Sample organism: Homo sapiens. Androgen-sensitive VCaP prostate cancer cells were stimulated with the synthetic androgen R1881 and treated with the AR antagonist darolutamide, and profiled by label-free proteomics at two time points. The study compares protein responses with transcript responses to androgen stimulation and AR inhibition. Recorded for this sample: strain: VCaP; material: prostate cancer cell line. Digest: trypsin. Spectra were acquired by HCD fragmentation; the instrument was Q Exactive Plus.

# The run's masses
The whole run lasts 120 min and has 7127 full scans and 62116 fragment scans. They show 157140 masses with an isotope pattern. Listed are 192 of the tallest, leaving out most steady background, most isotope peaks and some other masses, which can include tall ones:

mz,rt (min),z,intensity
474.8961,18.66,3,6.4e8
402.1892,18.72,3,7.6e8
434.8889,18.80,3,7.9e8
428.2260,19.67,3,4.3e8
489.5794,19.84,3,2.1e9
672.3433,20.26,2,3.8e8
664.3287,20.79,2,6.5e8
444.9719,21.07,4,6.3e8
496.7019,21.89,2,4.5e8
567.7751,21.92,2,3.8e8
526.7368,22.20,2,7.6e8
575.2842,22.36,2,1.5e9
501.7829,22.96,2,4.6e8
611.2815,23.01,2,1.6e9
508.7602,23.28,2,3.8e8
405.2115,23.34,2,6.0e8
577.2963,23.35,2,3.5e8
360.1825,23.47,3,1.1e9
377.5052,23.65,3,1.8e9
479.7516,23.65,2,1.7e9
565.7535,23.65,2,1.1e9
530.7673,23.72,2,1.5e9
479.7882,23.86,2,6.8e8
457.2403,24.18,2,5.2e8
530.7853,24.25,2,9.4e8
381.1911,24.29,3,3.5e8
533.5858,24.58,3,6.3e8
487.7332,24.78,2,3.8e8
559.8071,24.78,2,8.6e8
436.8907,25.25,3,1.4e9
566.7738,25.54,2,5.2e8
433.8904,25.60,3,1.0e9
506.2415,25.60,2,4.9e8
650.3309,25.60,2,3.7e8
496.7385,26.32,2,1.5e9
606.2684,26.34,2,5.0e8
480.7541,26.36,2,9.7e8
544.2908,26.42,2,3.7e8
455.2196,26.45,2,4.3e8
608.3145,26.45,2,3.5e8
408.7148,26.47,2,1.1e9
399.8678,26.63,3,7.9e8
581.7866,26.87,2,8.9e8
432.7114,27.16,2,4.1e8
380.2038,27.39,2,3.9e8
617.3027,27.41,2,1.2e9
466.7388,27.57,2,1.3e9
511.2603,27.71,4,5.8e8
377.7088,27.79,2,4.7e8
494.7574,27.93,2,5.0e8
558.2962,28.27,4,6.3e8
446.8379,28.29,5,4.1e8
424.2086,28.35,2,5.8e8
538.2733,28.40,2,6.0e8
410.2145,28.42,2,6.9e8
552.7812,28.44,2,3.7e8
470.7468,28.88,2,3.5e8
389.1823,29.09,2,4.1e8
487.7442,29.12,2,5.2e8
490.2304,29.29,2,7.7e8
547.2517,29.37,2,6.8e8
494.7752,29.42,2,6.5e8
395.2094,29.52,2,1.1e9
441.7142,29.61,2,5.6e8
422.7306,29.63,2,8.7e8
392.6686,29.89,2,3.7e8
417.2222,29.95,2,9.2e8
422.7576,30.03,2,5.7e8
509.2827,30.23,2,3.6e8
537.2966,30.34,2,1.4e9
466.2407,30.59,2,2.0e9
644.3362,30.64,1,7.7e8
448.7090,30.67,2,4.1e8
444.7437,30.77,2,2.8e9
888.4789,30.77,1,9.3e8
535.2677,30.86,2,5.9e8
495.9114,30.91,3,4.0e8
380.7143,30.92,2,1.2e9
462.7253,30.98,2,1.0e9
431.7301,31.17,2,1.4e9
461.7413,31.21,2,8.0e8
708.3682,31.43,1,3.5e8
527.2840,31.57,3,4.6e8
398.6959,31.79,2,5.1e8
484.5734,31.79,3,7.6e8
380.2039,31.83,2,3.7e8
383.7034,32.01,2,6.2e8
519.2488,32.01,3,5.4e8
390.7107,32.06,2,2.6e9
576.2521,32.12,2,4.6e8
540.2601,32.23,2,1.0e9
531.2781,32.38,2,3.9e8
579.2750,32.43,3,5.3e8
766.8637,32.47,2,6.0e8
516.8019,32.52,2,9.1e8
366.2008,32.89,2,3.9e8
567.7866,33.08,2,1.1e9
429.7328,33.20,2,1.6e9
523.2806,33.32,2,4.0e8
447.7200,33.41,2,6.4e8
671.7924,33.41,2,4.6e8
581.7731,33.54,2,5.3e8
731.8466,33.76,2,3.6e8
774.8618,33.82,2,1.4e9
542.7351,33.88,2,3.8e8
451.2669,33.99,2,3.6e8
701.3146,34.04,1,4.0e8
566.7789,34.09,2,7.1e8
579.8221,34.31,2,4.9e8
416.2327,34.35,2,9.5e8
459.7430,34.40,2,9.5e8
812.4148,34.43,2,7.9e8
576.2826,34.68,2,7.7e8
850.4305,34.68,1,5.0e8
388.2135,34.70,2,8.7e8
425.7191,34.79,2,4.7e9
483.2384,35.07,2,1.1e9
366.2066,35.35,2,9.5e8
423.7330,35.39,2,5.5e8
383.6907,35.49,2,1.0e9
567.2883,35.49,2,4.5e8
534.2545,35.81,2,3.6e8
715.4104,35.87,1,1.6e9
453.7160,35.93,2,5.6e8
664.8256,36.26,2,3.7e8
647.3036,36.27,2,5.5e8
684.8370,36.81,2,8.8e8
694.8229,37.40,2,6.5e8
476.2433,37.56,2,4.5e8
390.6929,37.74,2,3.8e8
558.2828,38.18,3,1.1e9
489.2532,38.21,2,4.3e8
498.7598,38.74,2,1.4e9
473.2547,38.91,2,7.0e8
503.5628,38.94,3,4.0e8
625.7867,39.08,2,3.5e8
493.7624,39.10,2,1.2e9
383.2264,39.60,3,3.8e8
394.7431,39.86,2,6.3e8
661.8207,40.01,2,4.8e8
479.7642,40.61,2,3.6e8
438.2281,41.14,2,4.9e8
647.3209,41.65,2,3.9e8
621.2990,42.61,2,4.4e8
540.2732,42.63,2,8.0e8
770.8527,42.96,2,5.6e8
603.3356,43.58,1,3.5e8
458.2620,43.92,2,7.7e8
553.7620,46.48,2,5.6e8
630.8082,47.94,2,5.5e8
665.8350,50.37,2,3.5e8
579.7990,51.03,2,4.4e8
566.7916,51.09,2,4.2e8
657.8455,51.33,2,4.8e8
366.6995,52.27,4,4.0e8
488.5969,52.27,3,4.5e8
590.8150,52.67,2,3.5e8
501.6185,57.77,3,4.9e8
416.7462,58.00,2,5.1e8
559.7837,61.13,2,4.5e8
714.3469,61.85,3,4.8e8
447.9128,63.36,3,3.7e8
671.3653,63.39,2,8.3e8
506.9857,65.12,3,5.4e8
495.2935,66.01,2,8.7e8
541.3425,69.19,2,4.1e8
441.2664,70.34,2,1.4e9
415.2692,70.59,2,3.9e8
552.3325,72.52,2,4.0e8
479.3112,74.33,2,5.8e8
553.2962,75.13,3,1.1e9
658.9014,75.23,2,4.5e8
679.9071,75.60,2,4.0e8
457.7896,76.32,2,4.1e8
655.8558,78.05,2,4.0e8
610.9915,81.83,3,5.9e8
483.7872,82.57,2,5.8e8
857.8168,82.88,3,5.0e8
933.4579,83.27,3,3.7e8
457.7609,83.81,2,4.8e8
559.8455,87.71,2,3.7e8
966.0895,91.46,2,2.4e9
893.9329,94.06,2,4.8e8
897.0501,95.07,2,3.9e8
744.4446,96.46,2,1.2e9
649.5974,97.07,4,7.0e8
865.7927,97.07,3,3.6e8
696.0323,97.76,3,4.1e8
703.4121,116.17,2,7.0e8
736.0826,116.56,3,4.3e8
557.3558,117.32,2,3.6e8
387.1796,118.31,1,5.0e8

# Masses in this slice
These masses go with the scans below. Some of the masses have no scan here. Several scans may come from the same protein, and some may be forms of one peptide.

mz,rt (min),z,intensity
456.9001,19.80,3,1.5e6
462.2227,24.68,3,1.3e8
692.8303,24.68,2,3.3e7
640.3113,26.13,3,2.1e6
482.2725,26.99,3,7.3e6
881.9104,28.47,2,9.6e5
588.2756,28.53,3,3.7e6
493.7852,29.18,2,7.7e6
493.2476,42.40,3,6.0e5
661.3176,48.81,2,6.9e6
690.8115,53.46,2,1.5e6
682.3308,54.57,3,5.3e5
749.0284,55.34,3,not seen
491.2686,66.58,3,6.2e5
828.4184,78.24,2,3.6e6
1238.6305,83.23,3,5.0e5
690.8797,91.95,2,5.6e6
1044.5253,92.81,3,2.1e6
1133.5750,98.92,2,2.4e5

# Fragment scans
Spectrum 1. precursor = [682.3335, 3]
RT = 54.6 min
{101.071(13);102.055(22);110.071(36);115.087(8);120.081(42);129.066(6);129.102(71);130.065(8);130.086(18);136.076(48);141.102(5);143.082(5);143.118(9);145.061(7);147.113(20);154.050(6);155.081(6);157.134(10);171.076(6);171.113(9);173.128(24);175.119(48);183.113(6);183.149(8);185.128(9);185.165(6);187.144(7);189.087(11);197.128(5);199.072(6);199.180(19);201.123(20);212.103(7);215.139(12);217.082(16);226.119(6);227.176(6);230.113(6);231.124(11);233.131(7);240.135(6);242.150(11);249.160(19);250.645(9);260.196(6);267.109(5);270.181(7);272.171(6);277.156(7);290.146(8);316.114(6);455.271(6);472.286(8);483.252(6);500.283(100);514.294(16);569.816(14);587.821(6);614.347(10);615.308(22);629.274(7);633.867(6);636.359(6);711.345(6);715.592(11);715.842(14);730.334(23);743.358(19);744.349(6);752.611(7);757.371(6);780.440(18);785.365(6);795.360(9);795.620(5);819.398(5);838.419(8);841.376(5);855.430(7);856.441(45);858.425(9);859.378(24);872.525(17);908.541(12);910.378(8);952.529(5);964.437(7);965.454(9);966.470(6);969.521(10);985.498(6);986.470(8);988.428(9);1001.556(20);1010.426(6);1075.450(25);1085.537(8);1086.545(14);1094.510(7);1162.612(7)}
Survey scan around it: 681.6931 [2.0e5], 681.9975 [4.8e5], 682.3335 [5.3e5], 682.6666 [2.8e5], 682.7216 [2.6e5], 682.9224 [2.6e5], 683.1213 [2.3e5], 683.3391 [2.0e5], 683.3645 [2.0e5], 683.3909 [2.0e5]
Hits:
1) VKAEDEALLSEEDDPIDR with an M+1 precursor [99%]
Peak annotations: 500.283 [y4] | 175.119 [y1] | 856.441 [b8] | 1075.450 [y9] | 859.378 [y7] | 730.334 [y6] | 102.055 [imm. E] | 615.308 [y5] | 743.358 [b7] | 969.521 [b9] | 250.645 [y4^2] | 988.428 [y8] | 290.146 [y2] | 964.437 [y17-NH3^2] | 483.252 [y4-NH3] | 316.114 [internal AED] | 841.376 [y7-H2O] | 141.102 [b3-H2O^2]

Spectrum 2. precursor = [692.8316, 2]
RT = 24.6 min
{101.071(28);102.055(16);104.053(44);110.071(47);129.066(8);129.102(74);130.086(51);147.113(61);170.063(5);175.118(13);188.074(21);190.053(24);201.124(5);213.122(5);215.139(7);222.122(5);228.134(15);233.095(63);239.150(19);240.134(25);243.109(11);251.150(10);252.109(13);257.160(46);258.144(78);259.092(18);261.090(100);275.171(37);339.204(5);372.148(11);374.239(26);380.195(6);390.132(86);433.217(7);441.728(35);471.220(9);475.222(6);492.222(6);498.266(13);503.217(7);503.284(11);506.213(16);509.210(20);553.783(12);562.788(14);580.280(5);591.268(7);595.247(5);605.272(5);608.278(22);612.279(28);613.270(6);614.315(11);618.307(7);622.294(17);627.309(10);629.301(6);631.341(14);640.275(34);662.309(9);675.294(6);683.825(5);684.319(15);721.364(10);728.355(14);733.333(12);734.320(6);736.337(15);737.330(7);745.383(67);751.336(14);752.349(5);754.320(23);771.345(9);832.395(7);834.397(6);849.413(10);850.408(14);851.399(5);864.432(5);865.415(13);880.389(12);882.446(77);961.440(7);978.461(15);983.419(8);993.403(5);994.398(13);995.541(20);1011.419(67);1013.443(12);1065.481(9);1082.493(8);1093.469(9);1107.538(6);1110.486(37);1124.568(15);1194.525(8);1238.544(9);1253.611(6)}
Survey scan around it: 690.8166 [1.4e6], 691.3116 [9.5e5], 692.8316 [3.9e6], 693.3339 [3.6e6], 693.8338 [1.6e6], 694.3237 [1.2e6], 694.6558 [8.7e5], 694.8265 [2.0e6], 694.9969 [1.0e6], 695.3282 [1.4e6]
Hits:
1) MEELHNQEVQK [99%]
Peak annotations: 261.090 [b2] | 390.132 [b3] | 258.144 [y2-NH3] | 882.446 [y7] | 129.102 [y1-H2O] | 1011.419 [b8] | 745.383 [y6] | 233.095 [a2] | 147.113 [y1] | 130.086 [y1-NH3] | 110.071 [imm. H] | 257.160 [y2-H2O] | 104.053 [imm. M] | 1110.486 [b9] | 275.171 [y2] | 441.728 [y7^2] | 640.275 [b5] | 101.071 [imm. Q] | 612.279 [a5] | 374.239 [y3] | 754.320 [b6] | 509.210 [internal HNQE] | 259.092 [internal EE] | 102.055 [imm. E] | 506.213 [b8^2] | 684.319 [parent-NH3^2] | 228.134 [internal VQ] | 1124.568 [y9] | 728.355 [y6-NH3] | 631.341 [y5] | 562.788 [y9^2] | 994.398 [b8-NH3] | 498.266 [y8^2] | 252.109 [internal HN] | 865.415 [y7-NH3] | 553.783 [y9-H2O^2] | 372.148 [internal NQE] | 243.109 [internal NQ] | 503.284 [y4] | 614.315 [y5-NH3] | 251.150 [internal LH] | 627.309 [y10^2] | 471.220 [internal NQEV] | 1093.469 [b9-NH3] | 1238.544 [b10] | 983.419 [a8] | 1082.493 [a9] | 618.307 [y10-H2O^2] | 503.217 [b4] | 380.195 [internal ELH] | 1253.611 [y10] | 475.222 [a4] | 1107.538 [y9-NH3] | 683.825 [parent-H2O^2] | 993.403 [b8-H2O] | 864.432 [y7-H2O]

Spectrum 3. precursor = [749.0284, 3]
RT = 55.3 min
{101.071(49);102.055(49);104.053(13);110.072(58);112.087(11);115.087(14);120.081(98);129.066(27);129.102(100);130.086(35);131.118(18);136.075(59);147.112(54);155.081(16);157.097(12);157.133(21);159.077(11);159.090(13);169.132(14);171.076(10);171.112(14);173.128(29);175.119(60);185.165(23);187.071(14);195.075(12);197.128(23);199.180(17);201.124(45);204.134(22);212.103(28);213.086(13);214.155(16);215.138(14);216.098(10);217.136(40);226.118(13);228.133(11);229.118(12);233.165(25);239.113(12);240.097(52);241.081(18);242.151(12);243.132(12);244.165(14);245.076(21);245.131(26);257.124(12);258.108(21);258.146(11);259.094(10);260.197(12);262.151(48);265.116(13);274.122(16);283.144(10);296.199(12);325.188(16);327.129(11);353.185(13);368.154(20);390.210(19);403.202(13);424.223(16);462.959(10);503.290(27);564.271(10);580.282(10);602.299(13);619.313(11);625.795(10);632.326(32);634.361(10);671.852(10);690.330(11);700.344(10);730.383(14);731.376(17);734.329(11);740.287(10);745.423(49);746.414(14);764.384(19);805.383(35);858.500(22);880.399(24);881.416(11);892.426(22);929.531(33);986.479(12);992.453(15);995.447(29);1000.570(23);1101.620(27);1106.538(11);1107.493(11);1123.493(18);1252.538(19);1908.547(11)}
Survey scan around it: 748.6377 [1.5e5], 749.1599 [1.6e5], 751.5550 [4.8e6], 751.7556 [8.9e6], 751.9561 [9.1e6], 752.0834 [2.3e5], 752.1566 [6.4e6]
Hits:
1) QQQEEDEQETAALLEEARK [99%]
Peak annotations: 129.102 [y1-H2O] | 147.112 [y1] | 240.097 [b2-NH3] | 101.071 [a1] | 745.423 [y6] | 102.055 [imm. E] | 130.086 [y1-NH3] | 929.531 [y8] | 632.326 [y5] | 1101.620 [y10] | 503.290 [y4] | 1000.570 [y9] | 858.500 [y7] | 368.154 [b3-NH3] | 239.113 [b2-H2O] | 257.124 [b2] | 112.087 [imm. R-NH3] | 740.287 [b6-H2O]

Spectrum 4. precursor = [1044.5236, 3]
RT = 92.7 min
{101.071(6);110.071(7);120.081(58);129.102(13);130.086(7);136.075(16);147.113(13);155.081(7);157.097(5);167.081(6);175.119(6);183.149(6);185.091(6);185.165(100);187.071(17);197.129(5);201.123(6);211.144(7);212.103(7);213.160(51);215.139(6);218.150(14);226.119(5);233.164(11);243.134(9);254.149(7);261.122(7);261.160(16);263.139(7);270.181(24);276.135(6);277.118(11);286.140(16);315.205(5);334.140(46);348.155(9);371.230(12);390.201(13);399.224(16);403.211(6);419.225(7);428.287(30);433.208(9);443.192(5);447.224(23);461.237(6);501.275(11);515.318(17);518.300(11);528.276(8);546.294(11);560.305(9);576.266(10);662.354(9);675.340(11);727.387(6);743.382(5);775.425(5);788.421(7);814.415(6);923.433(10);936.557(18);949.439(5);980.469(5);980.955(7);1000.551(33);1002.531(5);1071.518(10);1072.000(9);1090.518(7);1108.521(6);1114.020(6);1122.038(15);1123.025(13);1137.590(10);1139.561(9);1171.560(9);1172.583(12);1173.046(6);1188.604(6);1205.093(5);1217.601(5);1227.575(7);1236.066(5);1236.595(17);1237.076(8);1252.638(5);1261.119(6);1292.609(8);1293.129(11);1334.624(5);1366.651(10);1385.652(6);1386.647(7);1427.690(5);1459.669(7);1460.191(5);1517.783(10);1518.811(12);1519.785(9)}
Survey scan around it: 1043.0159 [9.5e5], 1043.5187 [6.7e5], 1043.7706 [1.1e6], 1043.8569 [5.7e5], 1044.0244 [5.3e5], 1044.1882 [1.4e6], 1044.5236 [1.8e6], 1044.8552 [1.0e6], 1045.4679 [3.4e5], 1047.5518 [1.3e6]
Hits:
1) LVGEFLEVTCINPTFICDHPQIM(ox)SPLAK [99%]
Peak annotations: 185.165 [a2] | 120.081 [imm. F] | 213.160 [b2] | 334.140 [internal GEF] | 1000.551 [y9] | 428.287 [y4] | 270.181 [b3] | 447.224 [internal GEFL] | 936.557 [y9-CH4SO] | 187.071 [internal GE] | 515.318 [y5] | 261.160 [internal FL] | 399.224 [b4] | 286.140 [internal VGE] | 218.150 [y2] | 390.201 [internal EFL] | 147.113 [y1] | 129.102 [y1-H2O] | 1172.583 [y21^2] | 371.230 [a4] | 233.164 [internal FL-CO] | 546.294 [b5] | 518.300 [a5] | 277.118 [internal EF] | 560.305 [y10-H2O^2] | 662.354 [y6] | 243.134 [internal LE] | 433.208 [internal VGEF] | 528.276 [b5-H2O] | 788.421 [b7] | 130.086 [y1-NH3] | 110.071 [imm. H] | 211.144 [internal PL] | 212.103 [internal NP] | 215.139 [internal LE-CO] | 167.081 [internal SP-H2O] | 183.149 [internal PL-CO] | 101.071 [imm. Q] | 201.123 [y2-NH3] | 185.091 [internal SP] | 157.097 [internal VG] | 1460.191 [y26^2] | 226.119 [internal PQ] | 1252.638 [y11]

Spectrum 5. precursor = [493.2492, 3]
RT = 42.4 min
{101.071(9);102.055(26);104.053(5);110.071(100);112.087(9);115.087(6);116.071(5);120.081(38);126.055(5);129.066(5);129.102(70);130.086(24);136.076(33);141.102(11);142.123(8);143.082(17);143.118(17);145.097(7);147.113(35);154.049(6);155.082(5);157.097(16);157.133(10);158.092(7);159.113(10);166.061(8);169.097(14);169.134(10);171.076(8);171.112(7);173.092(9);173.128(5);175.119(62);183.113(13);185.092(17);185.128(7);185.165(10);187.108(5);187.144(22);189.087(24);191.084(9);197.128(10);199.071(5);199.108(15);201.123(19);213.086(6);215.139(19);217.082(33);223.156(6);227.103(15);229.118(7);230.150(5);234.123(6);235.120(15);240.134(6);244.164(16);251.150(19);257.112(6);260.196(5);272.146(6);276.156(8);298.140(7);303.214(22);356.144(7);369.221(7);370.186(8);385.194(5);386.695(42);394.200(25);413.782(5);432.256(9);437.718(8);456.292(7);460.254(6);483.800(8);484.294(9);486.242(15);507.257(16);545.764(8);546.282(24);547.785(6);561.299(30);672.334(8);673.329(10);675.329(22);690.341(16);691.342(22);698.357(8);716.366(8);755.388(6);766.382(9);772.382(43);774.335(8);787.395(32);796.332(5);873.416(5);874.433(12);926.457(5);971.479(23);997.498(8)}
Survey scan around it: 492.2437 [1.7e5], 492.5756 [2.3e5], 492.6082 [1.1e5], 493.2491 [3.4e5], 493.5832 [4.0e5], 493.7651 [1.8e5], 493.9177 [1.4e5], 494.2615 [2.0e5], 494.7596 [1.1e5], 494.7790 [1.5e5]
Hits:
1) (fo)-DLLHPSPEEEKR [80%]
2) another sequence or form [20%]
Peak annotations: 110.071 [imm. H] | 175.119 [y1] | 787.395 [y6] | 561.299 [y4] | 102.055 [imm. E] | 394.200 [y6^2] | 971.479 [y8] | 691.342 [b6] | 303.214 [y2] | 690.341 [y5] | 507.257 [b4] | 486.242 [y8^2] | 874.433 [y7] | 673.329 [b6-H2O] | 432.256 [y3] | 112.087 [imm. R-NH3] | 545.764 [y9-H2O^2] | 672.334 [y5-H2O] | 370.186 [y9^3] | 437.718 [y7^2] | 356.144 [internal PEE] | 158.092 [y1-NH3] | 229.118 [a2] | 272.146 [y4-H2O^2] | 257.112 [b2] | 385.194 [y6-H2O^2]

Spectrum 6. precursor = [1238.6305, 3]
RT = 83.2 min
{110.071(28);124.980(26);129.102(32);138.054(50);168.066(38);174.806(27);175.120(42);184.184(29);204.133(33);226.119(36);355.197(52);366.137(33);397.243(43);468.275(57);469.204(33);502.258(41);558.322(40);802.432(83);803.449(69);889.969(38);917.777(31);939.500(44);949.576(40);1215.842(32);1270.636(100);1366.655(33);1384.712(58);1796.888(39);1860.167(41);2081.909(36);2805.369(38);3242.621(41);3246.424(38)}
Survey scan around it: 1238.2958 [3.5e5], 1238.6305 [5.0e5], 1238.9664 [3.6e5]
Hits:
1) LPSVAFPTAMM(ox)PQQDGQVAQTILPAYHPFPASVGK with an M+3 precursor [30%]
2) LPSVAFPTAM(ox)MPQQDGQVAQTILPAYHPFPASVGK with an M+3 precursor [20%]
3) another sequence or form [50%]
The doubt is over which residue is modified.
Peak annotations for the first candidate: 1270.636 [y12] | 802.432 [y8] | 468.275 [b5] | 355.197 [internal PSVA] | 939.500 [y9] | 397.243 [b4] | 558.322 [y6] | 889.969 [y17-H2O^2] | 469.204 [internal PQQD] | 204.133 [y2] | 129.102 [y1-H2O] | 110.071 [imm. H]

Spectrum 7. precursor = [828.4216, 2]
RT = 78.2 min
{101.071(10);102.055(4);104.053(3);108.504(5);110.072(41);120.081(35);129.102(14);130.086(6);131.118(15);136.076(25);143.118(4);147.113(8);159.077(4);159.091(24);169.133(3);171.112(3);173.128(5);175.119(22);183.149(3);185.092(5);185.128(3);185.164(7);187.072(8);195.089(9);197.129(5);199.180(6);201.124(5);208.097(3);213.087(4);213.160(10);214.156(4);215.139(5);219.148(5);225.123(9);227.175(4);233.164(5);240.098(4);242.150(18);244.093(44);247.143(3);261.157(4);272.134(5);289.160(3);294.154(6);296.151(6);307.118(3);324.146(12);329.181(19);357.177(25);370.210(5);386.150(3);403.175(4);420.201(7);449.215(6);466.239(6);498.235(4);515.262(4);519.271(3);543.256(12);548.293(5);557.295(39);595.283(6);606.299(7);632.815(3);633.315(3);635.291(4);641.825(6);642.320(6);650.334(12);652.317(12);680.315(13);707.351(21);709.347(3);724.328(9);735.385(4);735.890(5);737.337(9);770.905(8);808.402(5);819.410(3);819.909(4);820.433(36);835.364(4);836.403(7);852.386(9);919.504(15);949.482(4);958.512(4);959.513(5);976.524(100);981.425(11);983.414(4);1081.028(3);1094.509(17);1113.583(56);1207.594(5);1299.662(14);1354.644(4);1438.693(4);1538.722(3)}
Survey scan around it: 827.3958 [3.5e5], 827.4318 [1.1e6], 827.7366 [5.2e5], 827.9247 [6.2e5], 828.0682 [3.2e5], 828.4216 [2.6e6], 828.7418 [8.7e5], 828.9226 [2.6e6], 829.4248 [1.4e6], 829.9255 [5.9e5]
Hits:
1) DAGLWHGVLTSVMNR [99%]
Peak annotations: 976.524 [y9] | 1113.583 [y10] | 244.093 [b3] | 110.072 [imm. H] | 557.295 [y10^2] | 820.433 [y7] | 357.177 [b4] | 159.091 [imm. W] | 175.119 [y1] | 707.351 [y6] | 329.181 [a4] | 919.504 [y8] | 1299.662 [y11] | 680.315 [b6] | 324.146 [internal WH] | 543.256 [b5] | 650.334 [y11^2] | 652.317 [a6] | 213.160 [internal VL] | 737.337 [b7] | 195.089 [internal HG] | 187.072 [b2] | 770.905 [y14^2] | 606.299 [y5] | 836.403 [b8] | 185.164 [internal VL-CO] | 420.201 [y3] | 294.154 [internal HGV] | 466.239 [b9-H2O^2] | 296.151 [internal WH-CO] | 641.825 [y11-NH3^2] | 197.129 [internal LT-H2O] | 735.890 [y13^2 13C] | 548.293 [y10-H2O^2] | 215.139 [internal LT] | 959.513 [y9-H2O 13C] | 272.134 [y2-NH3] | 143.118 [internal GL-CO] | 159.077 [a2] | 515.262 [a5] | 958.512 [y9-H2O] | 819.909 [parent-NH3^2] | 735.385 [y13^2] | 403.175 [y3-NH3] | 949.482 [b9] | 819.410 [parent-H2O^2] | 289.160 [y2] | 104.053 [imm. M] | 519.271 [y4] | 171.112 [internal GL]
Likely also present: LQQLFNHTM(ox)FILEQEEYQR [z=3] - 242.150 [b2] | 370.210 [b3] | 595.283 [y4] | 724.328 [y5] | 852.386 [y6] | 981.425 [y7] | 1094.509 [y8] | 1207.594 [y9]

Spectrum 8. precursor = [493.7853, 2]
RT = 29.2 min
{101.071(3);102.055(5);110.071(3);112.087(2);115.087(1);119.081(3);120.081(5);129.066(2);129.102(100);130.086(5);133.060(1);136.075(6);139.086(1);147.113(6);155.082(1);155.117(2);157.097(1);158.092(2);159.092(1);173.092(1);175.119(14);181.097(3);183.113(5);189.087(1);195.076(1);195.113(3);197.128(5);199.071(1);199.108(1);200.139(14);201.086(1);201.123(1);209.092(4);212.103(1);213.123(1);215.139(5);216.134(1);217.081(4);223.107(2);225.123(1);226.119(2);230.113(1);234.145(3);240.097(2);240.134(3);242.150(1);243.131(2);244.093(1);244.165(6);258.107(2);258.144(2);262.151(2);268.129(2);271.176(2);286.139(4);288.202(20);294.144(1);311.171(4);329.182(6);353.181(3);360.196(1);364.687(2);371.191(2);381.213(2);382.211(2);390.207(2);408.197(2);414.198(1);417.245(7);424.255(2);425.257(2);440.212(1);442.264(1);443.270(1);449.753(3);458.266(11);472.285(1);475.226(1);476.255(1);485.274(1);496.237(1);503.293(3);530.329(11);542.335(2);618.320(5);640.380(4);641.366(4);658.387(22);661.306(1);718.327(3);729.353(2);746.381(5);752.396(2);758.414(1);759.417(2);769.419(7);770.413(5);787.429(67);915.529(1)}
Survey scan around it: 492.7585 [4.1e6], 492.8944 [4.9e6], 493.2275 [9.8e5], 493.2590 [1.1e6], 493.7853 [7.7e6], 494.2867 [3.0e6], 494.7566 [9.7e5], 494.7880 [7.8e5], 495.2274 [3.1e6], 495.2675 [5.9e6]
Hits:
1) AKEQLEIR [99%]
Peak annotations: 787.429 [y6] | 658.387 [y5] | 288.202 [y2] | 175.119 [y1] | 200.139 [b2] | 530.329 [y4] | 458.266 [y7^2] | 769.419 [y6-H2O] | 417.245 [y3] | 329.182 [b3] | 102.055 [imm. E] | 183.113 [b2-NH3] | 641.366 [y5-NH3] | 311.171 [b3-H2O] | 640.380 [y5-H2O] | 101.071 [imm. Q] | 240.134 [internal KE-H2O] | 353.181 [internal EQL-H2O] | 449.753 [y7-NH3^2] | 271.176 [y2-NH3] | 158.092 [y1-NH3] | 258.107 [internal EQ] | 112.087 [imm. R-NH3] | 258.144 [internal KE] | 371.191 [internal EQL] | 240.097 [internal EQ-H2O] | 485.274 [parent-NH3^2] | 915.529 [y7] | 230.113 [internal EQ-CO] | 440.212 [b4-NH3] | 242.150 [internal QL]

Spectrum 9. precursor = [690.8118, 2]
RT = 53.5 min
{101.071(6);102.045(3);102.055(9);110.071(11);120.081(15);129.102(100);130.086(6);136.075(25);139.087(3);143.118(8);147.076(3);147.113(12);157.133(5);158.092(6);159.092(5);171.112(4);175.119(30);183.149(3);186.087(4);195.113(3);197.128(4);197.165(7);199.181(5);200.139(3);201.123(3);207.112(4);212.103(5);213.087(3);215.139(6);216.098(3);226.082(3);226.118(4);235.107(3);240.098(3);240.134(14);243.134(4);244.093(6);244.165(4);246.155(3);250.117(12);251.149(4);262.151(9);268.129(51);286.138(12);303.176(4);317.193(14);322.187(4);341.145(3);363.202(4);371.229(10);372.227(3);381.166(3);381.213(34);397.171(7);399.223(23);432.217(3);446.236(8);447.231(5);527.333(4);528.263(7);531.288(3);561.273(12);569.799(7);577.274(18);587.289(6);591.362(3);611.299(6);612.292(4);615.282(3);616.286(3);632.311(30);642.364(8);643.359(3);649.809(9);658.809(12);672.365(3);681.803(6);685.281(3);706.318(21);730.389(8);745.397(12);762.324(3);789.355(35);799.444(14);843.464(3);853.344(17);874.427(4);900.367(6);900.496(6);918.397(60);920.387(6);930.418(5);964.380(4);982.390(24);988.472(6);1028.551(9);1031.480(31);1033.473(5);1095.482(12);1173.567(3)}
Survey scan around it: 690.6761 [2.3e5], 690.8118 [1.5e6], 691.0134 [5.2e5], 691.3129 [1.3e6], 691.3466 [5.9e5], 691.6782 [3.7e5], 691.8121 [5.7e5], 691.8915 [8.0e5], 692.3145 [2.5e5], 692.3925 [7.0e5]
Hits:
1) (fo)-EKLEM(ox)EMEAAR [85%]
2) another sequence or form [15%]
Peak annotations: 918.397 [y8-CH4SO] | 268.129 [b2-H2O] | 789.355 [y7-CH4SO] | 381.213 [b3-H2O] | 1031.480 [y9-CH4SO] | 175.119 [y1] | 982.390 [y8] | 399.223 [b3] | 706.318 [y6] | 577.274 [y5] | 853.344 [y7] | 317.193 [y3] | 1095.482 [y9] | 286.138 [b2] | 658.809 [parent-CH4SO^2] | 371.229 [a3] | 102.055 [imm. E] | 446.236 [y4] | 528.263 [b4] | 158.092 [y1-NH3] | 681.803 [parent-H2O^2] | 611.299 [b5-CH4SO] | 612.292 [y10^2] | 964.380 [y8-H2O] | 246.155 [y2]

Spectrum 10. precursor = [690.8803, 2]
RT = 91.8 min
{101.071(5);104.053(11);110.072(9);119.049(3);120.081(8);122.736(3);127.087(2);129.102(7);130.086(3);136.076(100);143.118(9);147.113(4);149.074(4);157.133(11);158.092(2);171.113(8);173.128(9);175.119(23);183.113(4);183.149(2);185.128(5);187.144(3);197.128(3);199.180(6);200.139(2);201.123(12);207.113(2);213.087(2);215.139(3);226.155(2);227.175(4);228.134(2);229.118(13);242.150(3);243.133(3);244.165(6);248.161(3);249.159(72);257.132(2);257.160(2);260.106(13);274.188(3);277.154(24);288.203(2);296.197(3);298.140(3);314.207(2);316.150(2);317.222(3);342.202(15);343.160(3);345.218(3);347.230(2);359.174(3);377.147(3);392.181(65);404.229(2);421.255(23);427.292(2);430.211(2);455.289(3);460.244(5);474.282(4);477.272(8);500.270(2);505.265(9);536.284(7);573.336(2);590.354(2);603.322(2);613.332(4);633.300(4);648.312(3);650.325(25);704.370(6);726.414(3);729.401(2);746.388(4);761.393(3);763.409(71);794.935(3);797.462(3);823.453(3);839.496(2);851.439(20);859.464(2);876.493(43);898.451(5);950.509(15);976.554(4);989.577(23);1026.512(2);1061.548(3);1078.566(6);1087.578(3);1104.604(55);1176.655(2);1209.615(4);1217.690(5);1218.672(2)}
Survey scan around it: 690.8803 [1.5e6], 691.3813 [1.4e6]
Hits:
1) YLDLILNDFVR [99%]
Peak annotations: 136.076 [imm. Y] | 249.159 [a2] | 763.409 [y6] | 392.181 [b3] | 1104.604 [y9] | 876.493 [y7] | 650.325 [y5] | 277.154 [b2] | 421.255 [y3] | 175.119 [y1] | 989.577 [y8] | 342.202 [internal LDL] | 229.118 [internal LD] | 201.123 [internal LD-CO] | 505.265 [b4] | 120.081 [imm. F] | 477.272 [a4] | 536.284 [y4] | 199.180 [internal LI-CO] | 1217.690 [y10] | 227.175 [internal LI] | 746.388 [y6-NH3] | 633.300 [y5-NH3] | 1087.578 [y9-NH3] | 377.147 [internal NDF] | 343.160 [internal LND] | 274.188 [y2] | 455.289 [internal LDLI] | 257.160 [y2-NH3] | 158.092 [y1-NH3] | 404.229 [y3-NH3] | 200.139 [internal LN-CO] | 228.134 [internal LN] | 859.464 [y7-NH3]

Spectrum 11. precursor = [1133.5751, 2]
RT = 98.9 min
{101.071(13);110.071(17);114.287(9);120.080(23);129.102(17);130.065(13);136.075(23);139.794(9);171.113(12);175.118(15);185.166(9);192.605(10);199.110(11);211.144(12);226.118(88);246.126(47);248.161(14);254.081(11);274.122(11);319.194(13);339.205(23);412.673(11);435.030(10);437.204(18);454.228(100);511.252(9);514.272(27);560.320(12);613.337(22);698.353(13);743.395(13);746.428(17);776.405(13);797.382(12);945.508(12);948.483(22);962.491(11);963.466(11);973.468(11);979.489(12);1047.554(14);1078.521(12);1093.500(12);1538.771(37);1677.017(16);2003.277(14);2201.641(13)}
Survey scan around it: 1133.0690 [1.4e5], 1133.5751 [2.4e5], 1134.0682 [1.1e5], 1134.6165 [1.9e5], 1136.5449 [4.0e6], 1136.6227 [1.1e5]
Hits:
1) C(cam)IPQLDPFTTFQAWQLATK with an M+1 precursor [85%]
2) another sequence or form [15%]
Peak annotations: 246.126 [a2] | 1538.771 [y13] | 120.080 [imm. F] | 746.428 [y6] | 129.102 [y1-H2O] | 248.161 [y2] | 101.071 [imm. Q] | 319.194 [y3] | 945.508 [y8] | 274.122 [b2]

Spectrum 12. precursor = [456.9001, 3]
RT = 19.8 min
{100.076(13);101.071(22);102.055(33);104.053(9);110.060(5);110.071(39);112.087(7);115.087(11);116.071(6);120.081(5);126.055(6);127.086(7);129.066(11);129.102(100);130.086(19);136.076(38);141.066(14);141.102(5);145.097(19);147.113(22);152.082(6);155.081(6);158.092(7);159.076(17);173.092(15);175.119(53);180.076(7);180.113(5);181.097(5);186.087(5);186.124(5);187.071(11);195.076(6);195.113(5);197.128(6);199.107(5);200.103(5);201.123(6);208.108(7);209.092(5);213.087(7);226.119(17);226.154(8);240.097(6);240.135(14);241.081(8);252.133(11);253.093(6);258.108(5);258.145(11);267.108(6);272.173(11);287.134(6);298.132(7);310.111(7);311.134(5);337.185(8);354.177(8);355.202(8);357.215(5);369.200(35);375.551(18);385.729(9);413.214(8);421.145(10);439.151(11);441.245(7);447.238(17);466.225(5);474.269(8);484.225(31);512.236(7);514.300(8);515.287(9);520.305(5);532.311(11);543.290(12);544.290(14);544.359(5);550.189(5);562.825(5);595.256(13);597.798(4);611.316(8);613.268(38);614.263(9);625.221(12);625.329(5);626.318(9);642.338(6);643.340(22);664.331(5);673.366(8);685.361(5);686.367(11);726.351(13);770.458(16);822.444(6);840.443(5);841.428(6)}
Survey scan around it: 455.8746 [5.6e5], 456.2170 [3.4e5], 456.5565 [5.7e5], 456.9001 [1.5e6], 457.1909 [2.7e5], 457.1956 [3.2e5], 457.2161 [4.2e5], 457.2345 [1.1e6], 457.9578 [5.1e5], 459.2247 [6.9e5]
Hits:
1) KVETGQIEN(deam)GHR [98%]
Peak annotations: 175.119 [y1] | 110.071 [imm. H] | 613.268 [y5] | 369.200 [y3] | 102.055 [imm. E] | 484.225 [y4] | 101.071 [imm. Q] | 643.340 [b6] | 595.256 [y5-H2O] | 726.351 [y6] | 258.145 [b5^2] | 515.287 [b5] | 626.318 [b6-NH3] | 298.132 [y5-H2O^2] | 158.092 [y1-NH3] | 112.087 [imm. R-NH3] | 287.134 [internal TGQ] | 357.215 [b3] | 625.329 [b6-H2O] | 597.798 [b11^2]

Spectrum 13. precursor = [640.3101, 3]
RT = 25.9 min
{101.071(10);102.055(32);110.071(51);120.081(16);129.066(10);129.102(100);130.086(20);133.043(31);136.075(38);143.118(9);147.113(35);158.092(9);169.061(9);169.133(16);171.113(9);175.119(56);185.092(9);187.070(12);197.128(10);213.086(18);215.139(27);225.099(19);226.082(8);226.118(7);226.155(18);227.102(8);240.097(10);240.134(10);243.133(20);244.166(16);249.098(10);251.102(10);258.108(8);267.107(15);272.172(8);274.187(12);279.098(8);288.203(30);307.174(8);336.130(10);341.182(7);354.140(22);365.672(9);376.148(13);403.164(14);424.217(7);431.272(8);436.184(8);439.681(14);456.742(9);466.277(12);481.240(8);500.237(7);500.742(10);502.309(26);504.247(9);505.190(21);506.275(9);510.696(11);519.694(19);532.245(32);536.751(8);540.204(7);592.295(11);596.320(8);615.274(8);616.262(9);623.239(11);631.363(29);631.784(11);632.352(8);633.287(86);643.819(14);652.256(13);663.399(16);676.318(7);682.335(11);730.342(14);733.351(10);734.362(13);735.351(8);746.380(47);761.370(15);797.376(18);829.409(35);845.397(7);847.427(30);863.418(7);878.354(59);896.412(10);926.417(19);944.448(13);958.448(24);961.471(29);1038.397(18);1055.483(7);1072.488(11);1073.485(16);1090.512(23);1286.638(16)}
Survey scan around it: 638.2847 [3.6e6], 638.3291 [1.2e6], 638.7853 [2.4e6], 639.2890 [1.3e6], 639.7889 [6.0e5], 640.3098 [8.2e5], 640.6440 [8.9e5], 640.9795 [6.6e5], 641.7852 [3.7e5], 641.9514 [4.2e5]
Hits:
1) KPDYEPVENTDEAQK(fo)K [90%]
Peak annotations: 129.102 [y1-H2O] | 633.287 [b5] | 746.380 [y6] | 136.075 [imm. Y] | 829.409 [b7] | 147.113 [y1] | 102.055 [imm. E] | 847.427 [y7] | 961.471 [y8] | 958.448 [b8] | 1090.512 [y9] | 505.190 [internal PDYE] | 130.086 [y1-NH3] | 226.155 [b2] | 1286.638 [y11] | 1073.485 [y9-NH3] | 643.819 [y11^2] | 730.342 [b6] | 944.448 [y8-NH3] | 376.148 [internal PDY] | 1072.488 [b9] | 101.071 [imm. Q] | 504.247 [b4] | 616.262 [b5-NH3] | 365.672 [b6^2] | 615.274 [b5-H2O] | 481.240 [y8^2] | 307.174 [y5-H2O^2] | 536.751 [b9^2] | 424.217 [y7^2] | 1055.483 [b9-NH3] | 341.182 [b3]

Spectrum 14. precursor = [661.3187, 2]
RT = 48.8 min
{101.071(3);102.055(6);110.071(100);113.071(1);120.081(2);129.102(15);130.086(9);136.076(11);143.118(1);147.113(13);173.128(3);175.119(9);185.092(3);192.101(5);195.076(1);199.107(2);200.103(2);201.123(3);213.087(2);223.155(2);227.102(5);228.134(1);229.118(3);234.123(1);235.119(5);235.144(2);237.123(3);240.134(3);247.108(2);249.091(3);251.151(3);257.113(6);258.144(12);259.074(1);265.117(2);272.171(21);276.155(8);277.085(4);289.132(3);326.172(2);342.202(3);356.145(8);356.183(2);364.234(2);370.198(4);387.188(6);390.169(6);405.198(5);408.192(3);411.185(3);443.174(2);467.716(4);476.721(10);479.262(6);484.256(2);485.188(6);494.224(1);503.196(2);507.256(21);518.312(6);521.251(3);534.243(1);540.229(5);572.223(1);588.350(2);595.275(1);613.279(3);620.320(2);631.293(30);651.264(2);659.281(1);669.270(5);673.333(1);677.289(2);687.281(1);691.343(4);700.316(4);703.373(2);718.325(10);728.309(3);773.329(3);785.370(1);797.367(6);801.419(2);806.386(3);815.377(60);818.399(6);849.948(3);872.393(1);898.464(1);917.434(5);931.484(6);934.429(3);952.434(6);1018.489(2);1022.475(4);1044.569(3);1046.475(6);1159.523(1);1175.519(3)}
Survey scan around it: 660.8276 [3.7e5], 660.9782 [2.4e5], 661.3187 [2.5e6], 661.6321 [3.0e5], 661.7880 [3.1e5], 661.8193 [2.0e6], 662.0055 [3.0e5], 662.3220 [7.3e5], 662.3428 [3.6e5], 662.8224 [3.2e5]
Hits:
1) (fo)-DLLHPSPEEEK [85%]
2) another sequence or form [15%]
Peak annotations: 110.071 [imm. H] | 815.377 [y7] | 631.293 [y5] | 507.256 [b4] | 129.102 [y1-H2O] | 147.113 [y1] | 258.144 [y2-H2O] | 718.325 [y6] | 476.721 [y8^2] | 130.086 [y1-NH3] | 276.155 [y2] | 356.145 [internal PEE] | 952.434 [y8] | 485.188 [internal PEEE] | 387.188 [y3-H2O] | 257.113 [b2] | 797.367 [y7-H2O] | 102.055 [imm. E] | 479.262 [a4] | 1046.475 [b9] | 540.229 [internal PSPEE] | 227.102 [internal PE] | 669.270 [internal PSPEEE] | 235.119 [internal HP] | 917.434 [b8] | 405.198 [y3] | 467.716 [y8-H2O^2] | 370.198 [b3] | 700.316 [y6-H2O] | 691.343 [b6] | 934.429 [y8-H2O] | 251.151 [internal LH] | 411.185 [internal PSPE] | 185.092 [internal PS] | 229.118 [a2] | 1175.519 [b10] | 613.279 [y5-H2O] | 342.202 [a3] | 408.192 [y7^2] | 223.155 [internal LH-CO] | 364.234 [internal LLH] | 199.107 [internal PE-CO] | 443.174 [internal SPEE] | 1018.489 [a9] | 673.333 [b6-H2O] | 534.243 [y4]

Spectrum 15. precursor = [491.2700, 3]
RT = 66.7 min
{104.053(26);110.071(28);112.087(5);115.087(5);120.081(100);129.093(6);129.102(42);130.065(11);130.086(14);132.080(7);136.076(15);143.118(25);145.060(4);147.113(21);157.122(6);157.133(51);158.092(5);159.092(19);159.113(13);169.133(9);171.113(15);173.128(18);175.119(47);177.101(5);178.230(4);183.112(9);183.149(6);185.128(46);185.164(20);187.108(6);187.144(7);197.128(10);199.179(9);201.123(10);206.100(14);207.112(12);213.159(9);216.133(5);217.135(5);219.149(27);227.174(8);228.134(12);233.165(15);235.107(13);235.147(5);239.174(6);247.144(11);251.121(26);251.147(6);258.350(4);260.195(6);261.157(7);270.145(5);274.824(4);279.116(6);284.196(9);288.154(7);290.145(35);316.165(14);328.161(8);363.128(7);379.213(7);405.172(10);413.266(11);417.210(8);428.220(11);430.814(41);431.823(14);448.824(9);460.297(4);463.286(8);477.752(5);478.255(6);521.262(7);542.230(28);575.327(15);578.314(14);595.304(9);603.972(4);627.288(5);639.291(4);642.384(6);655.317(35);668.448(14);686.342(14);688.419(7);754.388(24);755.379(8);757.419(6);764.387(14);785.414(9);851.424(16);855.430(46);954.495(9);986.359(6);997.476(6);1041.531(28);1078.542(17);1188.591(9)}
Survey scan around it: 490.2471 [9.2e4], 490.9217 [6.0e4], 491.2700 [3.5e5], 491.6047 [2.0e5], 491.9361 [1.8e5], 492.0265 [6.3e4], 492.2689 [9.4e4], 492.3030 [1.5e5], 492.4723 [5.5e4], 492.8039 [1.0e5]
Hits:
1) IAVFSVTVLHDDR [99%]
Peak annotations: 120.081 [imm. F] | 157.133 [a2] | 175.119 [y1] | 855.430 [y7] | 185.128 [b2] | 655.317 [y5] | 290.145 [y2] | 110.071 [imm. H] | 542.230 [y4] | 1041.531 [y9] | 754.388 [y6] | 428.220 [y7^2] | 405.172 [y3] | 954.495 [y8] | 1188.591 [y10] | 284.196 [b3] | 328.161 [y5^2] | 288.154 [internal SVT] | 521.262 [y9^2] | 478.255 [y8^2 13C] | 270.145 [internal SVT-H2O] | 112.087 [imm. R-NH3] | 477.752 [y8^2] | 158.092 [y1-NH3]

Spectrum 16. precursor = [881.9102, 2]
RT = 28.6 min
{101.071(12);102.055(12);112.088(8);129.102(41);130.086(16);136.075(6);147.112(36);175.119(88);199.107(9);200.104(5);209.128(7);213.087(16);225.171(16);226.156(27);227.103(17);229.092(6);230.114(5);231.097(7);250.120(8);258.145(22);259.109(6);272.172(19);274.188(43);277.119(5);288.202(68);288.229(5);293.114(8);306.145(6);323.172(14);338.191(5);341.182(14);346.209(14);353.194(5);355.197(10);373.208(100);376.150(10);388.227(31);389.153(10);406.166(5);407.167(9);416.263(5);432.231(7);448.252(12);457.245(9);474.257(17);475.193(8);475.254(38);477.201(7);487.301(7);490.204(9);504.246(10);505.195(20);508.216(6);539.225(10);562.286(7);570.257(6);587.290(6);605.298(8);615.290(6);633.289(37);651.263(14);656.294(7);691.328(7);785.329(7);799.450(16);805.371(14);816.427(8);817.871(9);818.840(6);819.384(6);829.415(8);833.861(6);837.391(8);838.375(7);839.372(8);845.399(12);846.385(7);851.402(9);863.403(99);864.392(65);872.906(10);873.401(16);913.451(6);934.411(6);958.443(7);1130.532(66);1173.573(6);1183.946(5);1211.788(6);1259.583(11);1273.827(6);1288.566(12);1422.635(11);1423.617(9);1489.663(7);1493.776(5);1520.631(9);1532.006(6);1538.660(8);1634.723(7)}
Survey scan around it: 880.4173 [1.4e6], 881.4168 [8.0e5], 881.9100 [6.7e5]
Compared with scan 13, this peptide measures about 156.10 Da lighter. Shared peaks include that scan's b2, b3, b4, b5, b7, b8 and y1. Shifted by that mass: scan 13's y7 to 691.328 (y6 here), y8 to 805.371 (y7 here), y9 to 934.411 (y8 here), y11 to 1130.532 (y10 here).
Hits:
1) KPDYEPVENTDEAQK [99%]
Peak annotations: 1130.532 [y10] | 129.102 [y1-H2O] | 475.254 [y4] | 633.289 [b5] | 147.112 [y1] | 226.156 [b2] | 258.145 [y2-NH3] | 505.195 [internal PDYE] | 873.401 [parent-NH3^2] | 130.086 [y1-NH3] | 805.371 [y7] | 346.209 [y3] | 341.182 [b3] | 323.172 [b3-H2O] | 101.071 [imm. Q] | 1288.566 [b11] | 102.055 [imm. E] | 1259.583 [y11] | 1422.635 [y12] | 376.150 [internal PDY] | 504.246 [b4] | 872.906 [parent-H2O^2] | 457.245 [y4-H2O] | 817.871 [y14^2] | 1520.631 [y13-NH3] | 829.415 [b7] | 605.298 [a5] | 958.443 [b8] | 691.328 [y6] | 1634.723 [y14] | 209.128 [b2-NH3] | 656.294 [internal PVENTD] | 934.411 [y8] | 136.075 [imm. Y]

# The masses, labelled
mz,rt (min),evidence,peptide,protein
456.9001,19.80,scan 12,KVETGQIEN(deam)GHR,TTC17 (or a close relative)
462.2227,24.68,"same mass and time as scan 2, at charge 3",MEELHNQEVQK,NONO
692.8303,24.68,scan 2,MEELHNQEVQK,NONO
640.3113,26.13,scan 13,KPDYEPVENTDEAQK(fo)K,ARFGAP3
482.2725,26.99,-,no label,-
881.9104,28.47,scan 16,KPDYEPVENTDEAQK,ARFGAP3
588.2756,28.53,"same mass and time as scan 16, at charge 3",KPDYEPVENTDEAQK,ARFGAP3
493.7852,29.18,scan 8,AKEQLEIR,APLP2
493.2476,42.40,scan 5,(fo)-DLLHPSPEEEKR (uncertain),"RPS27, if the peptide is right"
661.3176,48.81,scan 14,(fo)-DLLHPSPEEEK,RPS27
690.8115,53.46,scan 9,(fo)-EKLEM(ox)EMEAAR,NONO
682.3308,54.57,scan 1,VKAEDEALLSEEDDPIDR with an M+1 precursor,NOTCH2
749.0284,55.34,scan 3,QQQEEDEQETAALLEEARK,YJU2
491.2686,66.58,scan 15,IAVFSVTVLHDDR,DIP2A
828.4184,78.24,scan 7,DAGLWHGVLTSVMNR,DIP2A
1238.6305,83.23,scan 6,LPSVAFPTAMM(ox)PQQDGQVAQTILPAYHPFPASVGK with an M+3 precursor (only a guess),"NOTCH2, if the peptide is right"
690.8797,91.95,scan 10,YLDLILNDFVR,KARS1
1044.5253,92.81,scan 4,LVGEFLEVTCINPTFICDHPQIM(ox)SPLAK,KARS1
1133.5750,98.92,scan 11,C(cam)IPQLDPFTTFQAWQLATK with an M+1 precursor,ZNF217

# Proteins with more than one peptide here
- Scans 2 and 9: 2 peptides of Non-POU domain-containing octamer-binding protein (NONO, Q15233). These scans cover residues 294-304 and 326-336 of its 471 residues.
- Scans 4 and 10: 2 peptides of Lysine--tRNA ligase (KARS1, Q15046). These scans cover residues 231-241 and 447-474 of its 597 residues.
- Scans 7 and 15: 2 peptides of Disco-interacting protein 2 homolog A (DIP2A, Q14689). These scans cover residues 560-574 and 842-854 of its 1571 residues.
- Scans 13 and 16: 2 peptides of ADP-ribosylation factor GTPase-activating protein 3 (ARFGAP3, Q9NP61). These scans cover residues 405-420 of its 516 residues.